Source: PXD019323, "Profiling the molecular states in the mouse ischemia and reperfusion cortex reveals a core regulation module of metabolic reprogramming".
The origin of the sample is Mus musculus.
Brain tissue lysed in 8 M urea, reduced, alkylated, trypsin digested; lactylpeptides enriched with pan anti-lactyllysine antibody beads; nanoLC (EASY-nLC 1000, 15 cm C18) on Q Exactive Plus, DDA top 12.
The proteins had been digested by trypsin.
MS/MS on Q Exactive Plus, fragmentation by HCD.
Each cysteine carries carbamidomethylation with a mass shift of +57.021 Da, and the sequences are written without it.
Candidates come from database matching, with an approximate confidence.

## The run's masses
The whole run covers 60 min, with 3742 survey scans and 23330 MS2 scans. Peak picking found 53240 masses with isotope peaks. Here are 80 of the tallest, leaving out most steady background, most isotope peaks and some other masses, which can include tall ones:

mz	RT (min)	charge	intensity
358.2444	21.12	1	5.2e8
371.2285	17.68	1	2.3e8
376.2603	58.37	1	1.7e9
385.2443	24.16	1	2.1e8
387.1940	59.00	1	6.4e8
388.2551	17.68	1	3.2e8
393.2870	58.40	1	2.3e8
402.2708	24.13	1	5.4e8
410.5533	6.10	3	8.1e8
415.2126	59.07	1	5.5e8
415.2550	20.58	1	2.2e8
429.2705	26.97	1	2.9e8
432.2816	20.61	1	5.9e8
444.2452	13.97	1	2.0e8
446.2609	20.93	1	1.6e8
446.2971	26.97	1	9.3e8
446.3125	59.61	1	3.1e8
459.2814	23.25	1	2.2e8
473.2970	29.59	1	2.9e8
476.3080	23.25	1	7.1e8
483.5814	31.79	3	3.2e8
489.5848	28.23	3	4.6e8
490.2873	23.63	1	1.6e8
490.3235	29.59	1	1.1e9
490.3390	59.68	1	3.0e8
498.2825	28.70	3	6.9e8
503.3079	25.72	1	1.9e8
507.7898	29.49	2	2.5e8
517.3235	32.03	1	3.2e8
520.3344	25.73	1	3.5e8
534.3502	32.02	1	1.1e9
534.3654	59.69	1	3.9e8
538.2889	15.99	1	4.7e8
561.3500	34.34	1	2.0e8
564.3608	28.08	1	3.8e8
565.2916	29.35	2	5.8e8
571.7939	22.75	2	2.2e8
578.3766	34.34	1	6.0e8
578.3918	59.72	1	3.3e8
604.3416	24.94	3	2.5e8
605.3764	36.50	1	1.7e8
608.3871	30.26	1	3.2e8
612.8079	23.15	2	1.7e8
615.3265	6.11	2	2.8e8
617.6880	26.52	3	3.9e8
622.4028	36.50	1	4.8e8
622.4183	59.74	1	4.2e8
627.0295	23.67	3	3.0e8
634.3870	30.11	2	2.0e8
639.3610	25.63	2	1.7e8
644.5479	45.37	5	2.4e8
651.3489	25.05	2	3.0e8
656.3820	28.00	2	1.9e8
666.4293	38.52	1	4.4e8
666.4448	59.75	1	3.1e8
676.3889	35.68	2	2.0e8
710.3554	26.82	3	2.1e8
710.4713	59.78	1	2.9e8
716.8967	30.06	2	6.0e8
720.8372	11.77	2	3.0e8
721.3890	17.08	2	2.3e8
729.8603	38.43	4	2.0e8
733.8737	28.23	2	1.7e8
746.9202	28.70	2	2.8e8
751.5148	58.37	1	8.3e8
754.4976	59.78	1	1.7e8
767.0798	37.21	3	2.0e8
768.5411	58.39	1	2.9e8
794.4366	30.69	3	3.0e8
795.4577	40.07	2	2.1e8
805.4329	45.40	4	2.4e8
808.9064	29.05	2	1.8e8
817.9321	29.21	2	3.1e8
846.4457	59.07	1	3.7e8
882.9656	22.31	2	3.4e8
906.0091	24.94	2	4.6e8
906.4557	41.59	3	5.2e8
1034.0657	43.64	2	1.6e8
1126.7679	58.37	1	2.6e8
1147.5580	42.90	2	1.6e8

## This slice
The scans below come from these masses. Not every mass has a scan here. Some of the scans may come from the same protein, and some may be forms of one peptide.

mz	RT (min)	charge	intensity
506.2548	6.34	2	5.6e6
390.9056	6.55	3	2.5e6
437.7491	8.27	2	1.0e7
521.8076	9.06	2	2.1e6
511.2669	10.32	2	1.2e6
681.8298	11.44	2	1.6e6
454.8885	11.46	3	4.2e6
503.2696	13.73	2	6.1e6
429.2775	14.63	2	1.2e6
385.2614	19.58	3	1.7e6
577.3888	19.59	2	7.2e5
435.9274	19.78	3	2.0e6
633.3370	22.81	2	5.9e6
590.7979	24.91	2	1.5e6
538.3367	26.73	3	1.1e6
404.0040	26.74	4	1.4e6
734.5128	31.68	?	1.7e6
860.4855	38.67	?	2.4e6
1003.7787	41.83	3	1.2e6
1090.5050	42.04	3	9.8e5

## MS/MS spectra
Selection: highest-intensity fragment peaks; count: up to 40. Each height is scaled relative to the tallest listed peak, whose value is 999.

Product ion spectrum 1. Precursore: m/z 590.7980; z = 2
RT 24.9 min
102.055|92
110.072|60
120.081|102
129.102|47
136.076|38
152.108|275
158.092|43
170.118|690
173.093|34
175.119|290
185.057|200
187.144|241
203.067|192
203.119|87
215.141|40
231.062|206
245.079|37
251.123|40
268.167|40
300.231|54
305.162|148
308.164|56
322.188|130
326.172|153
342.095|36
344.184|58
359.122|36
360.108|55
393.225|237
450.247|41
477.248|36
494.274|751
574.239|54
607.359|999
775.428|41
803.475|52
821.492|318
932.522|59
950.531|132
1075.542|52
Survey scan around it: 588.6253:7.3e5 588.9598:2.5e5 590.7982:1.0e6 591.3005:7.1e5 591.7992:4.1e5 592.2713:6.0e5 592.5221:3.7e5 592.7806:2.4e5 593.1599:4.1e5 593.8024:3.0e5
Top candidate: DDEK(hib)LTAFR
Confidence in the match: high, 90%
Protein: NADH dehydrogenase [ubiquinone] 1 beta subcomplex subunit 1 (Ndufb1, P0DN34)
Ion assignments:
immonium E: 102.055
immonium F: 120.081
y(1)-NH3: 158.092
int. TA: 173.093
y(1): 175.119
int. LT-CO: 187.144
a(2): 203.067
int. LT: 215.141
b(2): 231.062
int. DE: 245.079
y(2)-NH3: 305.162
y(2): 322.188
int. EK(hib)-H2O: 326.172
b(3)-H2O: 342.095
int. EK(hib): 344.184
b(3): 360.108
y(3): 393.225
y(4)-NH3: 477.248
y(4): 494.274
b(4): 574.239
y(5): 607.359
y(6)-H2O: 803.475
y(6): 821.492
y(7)-H2O: 932.522
y(7): 950.531

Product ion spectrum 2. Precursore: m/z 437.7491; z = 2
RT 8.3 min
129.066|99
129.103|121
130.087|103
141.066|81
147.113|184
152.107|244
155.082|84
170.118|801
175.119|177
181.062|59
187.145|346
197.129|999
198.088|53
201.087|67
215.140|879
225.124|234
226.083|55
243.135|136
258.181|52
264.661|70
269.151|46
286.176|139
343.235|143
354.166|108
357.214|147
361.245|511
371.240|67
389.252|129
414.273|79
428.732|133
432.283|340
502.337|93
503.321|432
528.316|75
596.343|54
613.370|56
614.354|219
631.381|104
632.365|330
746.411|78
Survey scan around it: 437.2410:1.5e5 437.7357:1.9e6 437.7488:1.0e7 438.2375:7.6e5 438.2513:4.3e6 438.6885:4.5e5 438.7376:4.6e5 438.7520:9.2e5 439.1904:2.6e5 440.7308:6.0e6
Top candidate: ELEAAK(hib)K
Confidence in the match: high, 90%
Protein: Protein kinase C and casein kinase substrate in neurons protein 1 (Pacsin1, Q61644) (or a close relative)
Ion assignments:
y(1)-H2O: 129.103
y(1)-NH3: 130.087
y(1): 147.113
int. EA: 201.087
a(2): 215.140
b(2)-H2O: 225.124
b(2): 243.135
int. AK(hib)-CO: 258.181
int. AK(hib): 286.176
y(2)-H2O: 343.235
b(3)-H2O: 354.166
int. AAK(hib): 357.214
y(2): 361.245
y(3)-H2O: 414.273
y(3): 432.283
y(4): 503.321
y(5)-H2O: 614.354
y(5): 632.365

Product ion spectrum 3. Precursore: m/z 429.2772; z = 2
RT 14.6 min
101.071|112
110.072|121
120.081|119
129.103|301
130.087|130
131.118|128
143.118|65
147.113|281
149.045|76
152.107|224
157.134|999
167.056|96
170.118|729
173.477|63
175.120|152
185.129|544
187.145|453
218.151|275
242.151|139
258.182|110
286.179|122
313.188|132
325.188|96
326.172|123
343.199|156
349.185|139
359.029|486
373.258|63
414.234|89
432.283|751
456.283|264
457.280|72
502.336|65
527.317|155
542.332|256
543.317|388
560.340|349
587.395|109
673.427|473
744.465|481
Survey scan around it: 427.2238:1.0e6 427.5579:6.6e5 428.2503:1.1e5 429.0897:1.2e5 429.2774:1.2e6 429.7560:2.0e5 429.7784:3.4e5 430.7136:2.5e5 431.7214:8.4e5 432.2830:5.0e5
Top candidate: LALQK(hib)AK
Confidence in the match: high, 90%
Protein: Voltage-dependent P/Q-type calcium channel subunit alpha-1A (Cacna1a, P97445) (or a close relative)
Ion assignments:
immonium Q: 101.071
y(1)-H2O: 129.103
y(1)-NH3: 130.087
y(1): 147.113
a(2): 157.134
b(2): 185.129
y(2): 218.151
int. LQ: 242.151
int. K(hib)A-CO: 258.182
int. K(hib)A: 286.179
int. ALQ: 313.188
int. QK(hib): 343.199
int. QK(hib)A: 414.234
y(3): 432.283
int. LQK(hib): 456.283
int. ALQK(hib): 527.317
y(4)-H2O: 542.332
y(4)-NH3: 543.317
y(4): 560.340
y(5): 673.427
y(6): 744.465

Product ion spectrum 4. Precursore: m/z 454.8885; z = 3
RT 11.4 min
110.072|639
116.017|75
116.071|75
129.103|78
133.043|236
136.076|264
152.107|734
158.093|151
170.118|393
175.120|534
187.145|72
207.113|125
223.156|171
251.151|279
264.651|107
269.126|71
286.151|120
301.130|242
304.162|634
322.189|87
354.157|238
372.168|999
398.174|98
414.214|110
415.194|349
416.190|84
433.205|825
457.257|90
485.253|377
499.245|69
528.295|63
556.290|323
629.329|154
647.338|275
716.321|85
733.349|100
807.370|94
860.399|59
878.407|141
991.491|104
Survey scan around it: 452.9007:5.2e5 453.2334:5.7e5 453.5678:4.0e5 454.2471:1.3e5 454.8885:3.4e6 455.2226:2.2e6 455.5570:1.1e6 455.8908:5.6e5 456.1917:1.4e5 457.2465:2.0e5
Top candidate: AYHLACK(hib)EER
Confidence in the match: high, 90%
Protein: Protein kinase C and casein kinase substrate in neurons protein 1 (Pacsin1, Q61644)
Ion assignments:
immonium H: 110.072
immonium C(cam): 133.043
immonium Y: 136.076
y(1)-NH3: 158.093
y(1): 175.120
a(2): 207.113
int. HL-CO: 223.156
int. HL: 251.151
y(2)-H2O: 286.151
int. YH: 301.130
y(2): 304.162
int. HLA: 322.189
b(3)-H2O: 354.157
b(3): 372.168
int. YHL: 414.214
y(3)-H2O: 415.194
y(3): 433.205
a(4): 457.257
b(4): 485.253
a(5): 528.295
b(5): 556.290
y(4)-H2O: 629.329
y(4): 647.338
b(6): 716.321
y(5): 807.370
y(6)-H2O: 860.399
y(6): 878.407
y(7): 991.491

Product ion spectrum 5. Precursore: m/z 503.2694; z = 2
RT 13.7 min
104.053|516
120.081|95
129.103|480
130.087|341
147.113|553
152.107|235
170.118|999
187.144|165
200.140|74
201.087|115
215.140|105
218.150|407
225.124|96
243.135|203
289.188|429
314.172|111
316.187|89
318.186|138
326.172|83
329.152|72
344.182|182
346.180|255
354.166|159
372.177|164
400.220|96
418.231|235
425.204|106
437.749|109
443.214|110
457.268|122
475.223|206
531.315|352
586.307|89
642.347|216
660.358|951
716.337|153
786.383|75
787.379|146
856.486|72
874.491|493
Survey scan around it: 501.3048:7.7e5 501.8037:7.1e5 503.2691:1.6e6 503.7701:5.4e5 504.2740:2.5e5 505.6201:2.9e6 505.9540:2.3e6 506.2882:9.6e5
Top candidate: MK(hib)ELEAAK
Confidence in the match: high, 90%
Protein: Protein kinase C and casein kinase substrate in neurons protein 1 (Pacsin1, Q61644)
Ion assignments:
immonium M: 104.053
y(1)-H2O: 129.103
y(1)-NH3: 130.087
y(1): 147.113
y(2)-H2O: 200.140
int. EA: 201.087
int. EL-CO: 215.140
y(2): 218.150
int. EL-H2O: 225.124
int. EL: 243.135
y(3): 289.188
int. LEA: 314.172
int. K(hib)E-CO: 316.187
a(2): 318.186
int. K(hib)E-H2O: 326.172
b(2)-NH3: 329.152
int. K(hib)E: 344.182
b(2): 346.180
int. ELE-H2O: 354.166
int. ELE: 372.177
y(4)-H2O: 400.220
y(4): 418.231
y(7)++: 437.749
int. ELEA: 443.214
int. K(hib)EL: 457.268
b(3): 475.223
y(5): 531.315
int. K(hib)ELE: 586.307
y(6)-H2O: 642.347
y(6): 660.358
y(7)-H2O: 856.486
y(7): 874.491

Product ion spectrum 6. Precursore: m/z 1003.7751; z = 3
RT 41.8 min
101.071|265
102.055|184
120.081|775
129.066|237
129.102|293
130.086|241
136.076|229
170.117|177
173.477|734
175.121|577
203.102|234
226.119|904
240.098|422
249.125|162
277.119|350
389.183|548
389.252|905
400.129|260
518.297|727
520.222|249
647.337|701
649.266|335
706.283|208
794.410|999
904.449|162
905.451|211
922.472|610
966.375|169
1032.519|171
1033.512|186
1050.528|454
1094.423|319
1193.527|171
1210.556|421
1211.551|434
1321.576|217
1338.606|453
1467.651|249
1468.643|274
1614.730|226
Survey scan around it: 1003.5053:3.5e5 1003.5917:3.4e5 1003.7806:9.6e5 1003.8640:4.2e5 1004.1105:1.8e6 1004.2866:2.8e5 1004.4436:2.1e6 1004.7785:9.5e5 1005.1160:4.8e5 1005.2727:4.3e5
Top candidate: TTPQYMEGMEQVFEQCQQFEEK(hib)R
Confidence in the match: high, 90%
Protein: Protein kinase C and casein kinase substrate in neurons protein 1 (Pacsin1, Q61644)
Ion assignments:
immonium Q: 101.071
immonium E: 102.055
immonium F: 120.081
immonium Y: 136.076
y(1): 175.121
b(2): 203.102
int. PQ: 226.119
int. FE-CO: 249.125
int. FE: 277.119
int. PQY: 389.183
y(2): 389.252
y(3): 518.297
int. PQYM: 520.222
y(4): 647.337
int. PQYME: 649.266
y(5): 794.410
y(6)-H2O: 904.449
y(6)-NH3: 905.451
y(6): 922.472
y(7)-H2O: 1032.519
y(7)-NH3: 1033.512
y(7): 1050.528
y(8)-NH3: 1193.527
y(8): 1210.556
y(8) isotope: 1211.551
y(9)-NH3: 1321.576
y(9): 1338.606
y(10): 1467.651
y(10) isotope: 1468.643
y(11): 1614.730

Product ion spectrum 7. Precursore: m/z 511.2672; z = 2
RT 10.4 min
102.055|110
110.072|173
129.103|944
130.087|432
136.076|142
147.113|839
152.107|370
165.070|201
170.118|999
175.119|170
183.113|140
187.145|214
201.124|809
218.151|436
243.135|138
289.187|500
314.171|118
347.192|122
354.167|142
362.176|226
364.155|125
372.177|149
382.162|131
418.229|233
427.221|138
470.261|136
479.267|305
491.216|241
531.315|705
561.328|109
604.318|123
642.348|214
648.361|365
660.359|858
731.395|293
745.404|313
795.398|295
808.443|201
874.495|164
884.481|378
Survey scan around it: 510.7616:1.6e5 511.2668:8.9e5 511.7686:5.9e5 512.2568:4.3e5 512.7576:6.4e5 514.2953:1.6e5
Relative to scan 5, this peptide measures about 16.00 Da heavier. Shared peaks include that scan's y(1), y(2), y(3), y(4), y(5), y(6) and y(7). Moved by the same mass: scan 5's b(2) to 362.176, b(3) to 491.216.
Top candidate: M(ox)K(hib)ELEAAK
Confidence in the match: high, 90%
Protein: Protein kinase C and casein kinase substrate in neurons protein 1 (Pacsin1, Q61644)
Ion assignments:
immonium E: 102.055
y(1)-H2O: 129.103
y(1)-NH3: 130.087
y(1): 147.113
y(2)-NH3: 201.124
y(2): 218.151
int. EL: 243.135
y(3): 289.187
int. LEA: 314.171
int. ELE-H2O: 354.167
b(2): 362.176
int. ELE: 372.177
y(4): 418.229
b(3)-CH4SO: 427.221
parent-CH4SO++: 479.267
b(3): 491.216
y(5): 531.315
y(6)-H2O: 642.348
y(6): 660.359
y(7): 874.495

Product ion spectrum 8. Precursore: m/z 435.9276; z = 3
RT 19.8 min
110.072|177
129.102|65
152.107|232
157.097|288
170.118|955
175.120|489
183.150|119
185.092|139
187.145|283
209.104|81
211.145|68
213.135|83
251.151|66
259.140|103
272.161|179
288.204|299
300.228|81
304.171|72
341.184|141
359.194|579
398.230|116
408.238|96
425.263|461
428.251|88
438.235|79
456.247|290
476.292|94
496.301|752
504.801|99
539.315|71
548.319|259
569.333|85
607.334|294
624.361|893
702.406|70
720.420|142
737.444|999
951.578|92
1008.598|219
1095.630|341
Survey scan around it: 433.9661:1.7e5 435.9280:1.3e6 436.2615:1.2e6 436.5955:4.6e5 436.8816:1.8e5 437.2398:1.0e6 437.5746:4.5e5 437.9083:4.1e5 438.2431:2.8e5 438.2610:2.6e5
Top candidate: LPSGK(hib)LQAHLR
Confidence in the match: high, 90%
Protein: Metaxin-1 (Mtx1, A0A6I8MWZ8)
Ion assignments:
immonium H: 110.072
int. PS-CO: 157.097
y(1): 175.120
a(2): 183.150
int. PS: 185.092
int. AH: 209.104
b(2): 211.145
y(3)++: 213.135
int. HL: 251.151
int. GK(hib): 272.161
y(2): 288.204
y(5)-NH3++: 304.171
int. SGK(hib)-H2O: 341.184
int. SGK(hib): 359.194
y(10)+++: 398.230
y(3)-NH3: 408.238
y(3): 425.263
int. PSGK(hib): 456.247
y(7)++: 476.292
y(4): 496.301
y(8)++: 504.801
y(9)-H2O++: 539.315
y(9)++: 548.319
b(5): 569.333
y(5)-NH3: 607.334
y(5): 624.361
y(6)-NH3: 720.420
y(6): 737.444
y(7): 951.578
y(8): 1008.598
y(9): 1095.630

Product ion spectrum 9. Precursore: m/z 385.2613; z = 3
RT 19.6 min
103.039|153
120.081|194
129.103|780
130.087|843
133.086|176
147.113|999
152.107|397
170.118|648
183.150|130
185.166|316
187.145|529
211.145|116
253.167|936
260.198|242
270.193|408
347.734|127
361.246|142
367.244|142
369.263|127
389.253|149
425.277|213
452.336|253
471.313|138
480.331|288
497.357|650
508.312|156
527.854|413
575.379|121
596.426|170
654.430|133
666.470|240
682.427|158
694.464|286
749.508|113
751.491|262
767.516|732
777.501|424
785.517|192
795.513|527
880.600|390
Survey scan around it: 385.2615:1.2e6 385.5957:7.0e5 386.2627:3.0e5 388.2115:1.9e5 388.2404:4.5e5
Top candidate: VLRPLK(hib)TIK
Confidence in the match: high, 90%
Protein: Voltage-dependent P/Q-type calcium channel subunit alpha-1A (Cacna1a, P97445) (or a close relative)
Ion assignments:
y(1)-H2O: 129.103
y(1)-NH3: 130.087
y(1): 147.113
a(2): 185.166
y(2): 260.198
y(3): 361.246
int. LRP: 367.244
b(3): 369.263
int. PLK(hib): 425.277
y(7)++: 471.313
int. LRPL: 480.331
y(8)++: 527.854
y(4): 575.379
y(6): 785.517

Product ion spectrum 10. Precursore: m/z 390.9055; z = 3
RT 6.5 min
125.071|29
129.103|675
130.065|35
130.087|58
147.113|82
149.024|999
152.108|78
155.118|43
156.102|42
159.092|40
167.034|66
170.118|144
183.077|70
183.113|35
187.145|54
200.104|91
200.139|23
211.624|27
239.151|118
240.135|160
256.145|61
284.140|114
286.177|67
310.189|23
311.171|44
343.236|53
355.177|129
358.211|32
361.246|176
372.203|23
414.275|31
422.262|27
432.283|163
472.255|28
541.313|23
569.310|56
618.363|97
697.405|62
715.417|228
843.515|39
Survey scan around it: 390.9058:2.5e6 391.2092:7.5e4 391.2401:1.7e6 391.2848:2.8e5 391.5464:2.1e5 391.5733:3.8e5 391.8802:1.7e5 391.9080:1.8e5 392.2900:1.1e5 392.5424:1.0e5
Top candidate: KAQKPWAK(hib)K
Confidence in the match: high, 90%
Protein: Protein kinase C and casein kinase substrate in neurons protein 1 (Pacsin1, Q61644) (or a close relative)
Ion assignments:
y(1)-H2O: 129.103
y(1)-NH3: 130.087
y(1): 147.113
immonium W: 159.092
b(2)-NH3: 183.113
b(2): 200.139
b(3)-H2O: 310.189
b(3)-NH3: 311.171
y(2)-H2O: 343.236
int. PWA: 355.177
y(5)++: 358.211
y(2): 361.246
y(3)-H2O: 414.275
y(6)++: 422.262
y(3): 432.283
int. WAK(hib): 472.255
int. PWAK(hib): 569.310
y(4): 618.363
y(5): 715.417
y(6): 843.515

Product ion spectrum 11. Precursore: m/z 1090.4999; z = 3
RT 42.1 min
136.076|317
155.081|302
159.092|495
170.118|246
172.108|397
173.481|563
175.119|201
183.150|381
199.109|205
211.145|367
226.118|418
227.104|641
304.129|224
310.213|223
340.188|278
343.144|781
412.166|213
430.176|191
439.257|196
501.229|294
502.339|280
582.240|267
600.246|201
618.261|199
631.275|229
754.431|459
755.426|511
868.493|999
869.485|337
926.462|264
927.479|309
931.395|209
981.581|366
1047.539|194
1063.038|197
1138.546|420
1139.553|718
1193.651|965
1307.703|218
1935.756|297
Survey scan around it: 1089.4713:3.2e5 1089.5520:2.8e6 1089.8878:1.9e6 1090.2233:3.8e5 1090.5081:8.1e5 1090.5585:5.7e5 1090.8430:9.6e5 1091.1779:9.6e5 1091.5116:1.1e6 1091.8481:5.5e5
Top candidate: STSGPGMPMNWPQFEEWNPDLPHTTAK(hib)K
Confidence in the match: very low, 35%
Other possibilities: none of these (moderate, 65%)
Protein: Protein kinase C and casein kinase substrate in neurons protein 1 (Pacsin1, Q61644), if the peptide is right
Ion assignments:
immonium W: 159.092
int. PMN: 343.144
int. EWN-H2O: 412.166
int. EWN: 430.176
b(7)-H2O: 600.246
b(7): 618.261
int. PQFEE: 631.275
y(7): 868.493
y(8): 981.581
y(10): 1193.651
y(11): 1307.703

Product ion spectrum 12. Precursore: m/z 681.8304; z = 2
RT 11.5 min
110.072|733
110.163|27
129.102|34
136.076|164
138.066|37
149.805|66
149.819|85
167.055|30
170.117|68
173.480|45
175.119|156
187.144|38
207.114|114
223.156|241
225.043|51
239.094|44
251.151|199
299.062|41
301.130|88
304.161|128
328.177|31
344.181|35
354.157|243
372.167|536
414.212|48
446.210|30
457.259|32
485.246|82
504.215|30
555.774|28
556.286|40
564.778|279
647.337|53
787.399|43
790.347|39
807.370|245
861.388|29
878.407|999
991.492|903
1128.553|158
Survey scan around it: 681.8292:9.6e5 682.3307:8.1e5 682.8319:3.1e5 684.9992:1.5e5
The same neutral mass as scan 4, at another charge and at about the same time. Recurring here: that scan's b(4), b(5), y(1), y(2), y(4), y(5), y(6) and y(7).
Top candidate: AYHLACK(hib)EER
Confidence in the match: high, 90%
Protein: Protein kinase C and casein kinase substrate in neurons protein 1 (Pacsin1, Q61644)
Ion assignments:
immonium H: 110.072
immonium Y: 136.076
y(1): 175.119
a(2): 207.114
int. HL-CO: 223.156
int. HL: 251.151
int. YH: 301.130
y(2): 304.161
int. K(hib)E: 344.181
b(3)-H2O: 354.157
b(3): 372.167
int. YHL: 414.212
int. ACK(hib): 446.210
a(4): 457.259
b(4): 485.246
int. CK(hib)E: 504.215
y(8)-H2O++: 555.774
b(5): 556.286
y(8)++: 564.778
y(4): 647.337
y(5)-NH3: 790.347
y(5): 807.370
y(6)-NH3: 861.388
y(6): 878.407
y(7): 991.492
y(8): 1128.553

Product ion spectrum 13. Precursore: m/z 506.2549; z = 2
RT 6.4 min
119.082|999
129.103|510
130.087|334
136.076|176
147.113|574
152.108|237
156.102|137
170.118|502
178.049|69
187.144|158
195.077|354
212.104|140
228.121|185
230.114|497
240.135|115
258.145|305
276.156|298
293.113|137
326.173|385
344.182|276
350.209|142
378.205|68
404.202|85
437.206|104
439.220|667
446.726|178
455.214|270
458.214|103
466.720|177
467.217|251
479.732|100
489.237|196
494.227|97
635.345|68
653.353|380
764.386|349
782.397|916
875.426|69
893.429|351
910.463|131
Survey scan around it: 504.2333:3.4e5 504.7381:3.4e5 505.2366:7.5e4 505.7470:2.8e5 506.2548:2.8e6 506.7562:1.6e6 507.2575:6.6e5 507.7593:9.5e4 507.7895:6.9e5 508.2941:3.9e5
Top candidate: TQEK(hib)YEK
Confidence in the match: high, 90%
Protein: Protein kinase C and casein kinase substrate in neurons protein 1 (Pacsin1, Q61644)
Ion assignments:
y(1)-H2O: 129.103
y(1)-NH3: 130.087
immonium Y: 136.076
y(1): 147.113
b(2)-H2O: 212.104
b(2): 230.114
y(2)-H2O: 258.145
y(2): 276.156
int. YE: 293.113
int. EK(hib)-H2O: 326.173
int. EK(hib): 344.182
int. K(hib)Y-CO: 350.209
int. K(hib)Y: 378.205
y(3): 439.220
y(6)-H2O++: 446.726
y(4)-H2O: 635.345
y(4): 653.353
y(5)-H2O: 764.386
y(5): 782.397
y(6)-NH3: 893.429
y(6): 910.463

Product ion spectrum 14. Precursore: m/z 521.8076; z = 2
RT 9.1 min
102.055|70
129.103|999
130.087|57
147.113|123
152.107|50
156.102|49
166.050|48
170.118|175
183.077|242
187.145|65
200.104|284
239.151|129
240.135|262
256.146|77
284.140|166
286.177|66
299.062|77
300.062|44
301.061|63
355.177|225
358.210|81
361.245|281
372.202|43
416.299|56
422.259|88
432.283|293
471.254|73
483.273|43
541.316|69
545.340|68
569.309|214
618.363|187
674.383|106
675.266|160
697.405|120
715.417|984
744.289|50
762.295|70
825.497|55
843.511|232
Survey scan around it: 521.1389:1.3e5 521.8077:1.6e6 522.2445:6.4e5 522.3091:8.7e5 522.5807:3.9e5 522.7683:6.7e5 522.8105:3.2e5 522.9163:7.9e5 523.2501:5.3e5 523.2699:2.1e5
Against scan 10, this peptide measures about 128.09 Da lighter. Shared peaks include that scan's y(1), y(2), y(3), y(4), y(5), y(5)++, y(6) and y(6)++.
Top candidate: AQKPWAK(hib)K
Confidence in the match: high, 90%
Protein: Protein kinase C and casein kinase substrate in neurons protein 1 (Pacsin1, Q61644) (or a close relative)
Ion assignments:
y(1)-H2O: 129.103
y(1)-NH3: 130.087
y(1): 147.113
b(2)-NH3: 183.077
b(2): 200.104
int. PW-CO: 256.146
int. PW: 284.140
int. AK(hib): 286.177
int. PWA: 355.177
y(5)++: 358.210
y(2): 361.245
y(6)++: 422.259
y(3): 432.283
int. KPWA: 483.273
int. PWAK(hib): 569.309
y(4): 618.363
y(5): 715.417
y(6): 843.511

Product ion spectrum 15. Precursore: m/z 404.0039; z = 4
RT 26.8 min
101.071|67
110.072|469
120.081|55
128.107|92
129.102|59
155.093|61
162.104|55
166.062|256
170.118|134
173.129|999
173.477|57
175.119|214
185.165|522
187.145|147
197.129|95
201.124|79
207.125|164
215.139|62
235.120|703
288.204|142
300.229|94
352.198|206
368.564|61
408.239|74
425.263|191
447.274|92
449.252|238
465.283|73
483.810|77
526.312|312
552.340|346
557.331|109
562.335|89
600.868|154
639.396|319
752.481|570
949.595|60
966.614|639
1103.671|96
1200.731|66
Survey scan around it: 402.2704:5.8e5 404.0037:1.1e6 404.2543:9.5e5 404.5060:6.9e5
Top candidate: VITVPHK(hib)IITHLR
Confidence in the match: high, 90%
Protein: Metaxin-1 (Mtx1, A0A6I8MWZ8)
Ion assignments:
immonium H: 110.072
int. TV-CO: 173.129
y(1): 175.119
a(2): 185.165
int. IT-CO: 187.145
int. VP: 197.129
int. TV: 201.124
int. PH-CO: 207.125
int. IT: 215.139
int. PH: 235.120
y(2): 288.204
int. HK(hib): 352.198
y(8)+++: 368.564
y(3)-NH3: 408.239
y(3): 425.263
int. PHK(hib): 449.252
int. HK(hib)I: 465.283
y(7)++: 483.810
y(4): 526.312
y(8)++: 552.340
int. PHK(hib)I: 562.335
y(9)++: 600.868
y(5): 639.396
y(6): 752.481
y(7)-NH3: 949.595
y(7): 966.614
y(8): 1103.671
y(9): 1200.731

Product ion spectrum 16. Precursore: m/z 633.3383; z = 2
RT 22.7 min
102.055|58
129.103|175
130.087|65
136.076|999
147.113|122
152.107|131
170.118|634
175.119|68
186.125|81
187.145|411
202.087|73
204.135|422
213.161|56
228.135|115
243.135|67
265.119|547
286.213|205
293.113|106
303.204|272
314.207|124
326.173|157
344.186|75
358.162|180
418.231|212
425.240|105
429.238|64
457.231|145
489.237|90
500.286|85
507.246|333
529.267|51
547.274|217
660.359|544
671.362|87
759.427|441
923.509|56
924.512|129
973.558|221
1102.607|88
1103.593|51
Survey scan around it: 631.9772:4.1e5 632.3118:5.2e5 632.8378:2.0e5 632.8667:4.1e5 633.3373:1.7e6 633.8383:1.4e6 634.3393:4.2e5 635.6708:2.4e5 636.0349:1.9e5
Top candidate: YEK(hib)VLEDVGK
Confidence in the match: high, 90%
Protein: Protein kinase C and casein kinase substrate in neurons protein 1 (Pacsin1, Q61644)
Ion assignments:
immonium E: 102.055
y(1)-H2O: 129.103
y(1)-NH3: 130.087
immonium Y: 136.076
y(1): 147.113
y(2)-H2O: 186.125
y(2): 204.135
int. VL: 213.161
int. LE: 243.135
a(2): 265.119
int. K(hib)V-CO: 286.213
b(2): 293.113
y(3): 303.204
int. K(hib)V: 314.207
int. EK(hib)-H2O: 326.173
int. EK(hib): 344.186
int. LED: 358.162
y(4): 418.231
int. VLED: 457.231
b(3)-H2O: 489.237
b(3): 507.246
y(5)-H2O: 529.267
y(5): 547.274
y(6): 660.359
y(7): 759.427
y(8): 973.558
y(9): 1102.607

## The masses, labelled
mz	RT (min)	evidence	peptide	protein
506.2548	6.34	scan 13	TQEK(hib)YEK	Pacsin1
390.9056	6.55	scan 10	KAQKPWAK(hib)K	Pacsin1 (or a close relative)
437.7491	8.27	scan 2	ELEAAK(hib)K	Pacsin1 (or a close relative)
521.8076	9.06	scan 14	AQKPWAK(hib)K	Pacsin1 (or a close relative)
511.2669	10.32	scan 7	M(ox)K(hib)ELEAAK	Pacsin1
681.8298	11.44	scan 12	AYHLACK(hib)EER	Pacsin1
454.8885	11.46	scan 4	AYHLACK(hib)EER	Pacsin1
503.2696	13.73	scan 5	MK(hib)ELEAAK	Pacsin1
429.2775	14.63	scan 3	LALQK(hib)AK	Cacna1a (or a close relative)
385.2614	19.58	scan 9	VLRPLK(hib)TIK	Cacna1a (or a close relative)
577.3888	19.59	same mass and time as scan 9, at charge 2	VLRPLK(hib)TIK	Cacna1a (or a close relative)
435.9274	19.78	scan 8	LPSGK(hib)LQAHLR	Mtx1
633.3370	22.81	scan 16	YEK(hib)VLEDVGK	Pacsin1
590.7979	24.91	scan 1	DDEK(hib)LTAFR	Ndufb1
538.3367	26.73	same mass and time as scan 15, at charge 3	VITVPHK(hib)IITHLR	Mtx1
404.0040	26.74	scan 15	VITVPHK(hib)IITHLR	Mtx1
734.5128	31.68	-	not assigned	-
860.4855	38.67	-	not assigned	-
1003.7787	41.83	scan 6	TTPQYMEGMEQVFEQCQQFEEK(hib)R	Pacsin1
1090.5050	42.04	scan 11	STSGPGMPMNWPQFEEWNPDLPHTTAK(hib)K (only a guess)	Pacsin1, if the peptide is right

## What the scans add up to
- Scans 2, 4, 5, 6, 7, 10, 12, 13, 14 and 16: 8 peptides of Protein kinase C and casein kinase substrate in neurons protein 1 (Pacsin1, Q61644). These scans cover residues 138-165 and 202-238 of its 441 residues. 3 of the peptides could also come from a close relative. Scan 11 may belong here too.
- Scans 3 and 9: 2 peptides of Voltage-dependent P/Q-type calcium channel subunit alpha-1A (Cacna1a, P97445). These scans cover residues 740-746 and 1301-1309 of its 2368 residues. Each could also come from a close relative.
- Scans 8 and 15: 2 peptides of Metaxin-1 (Mtx1, A0A6I8MWZ8). These scans cover residues 207-219 and 359-369 of its 461 residues.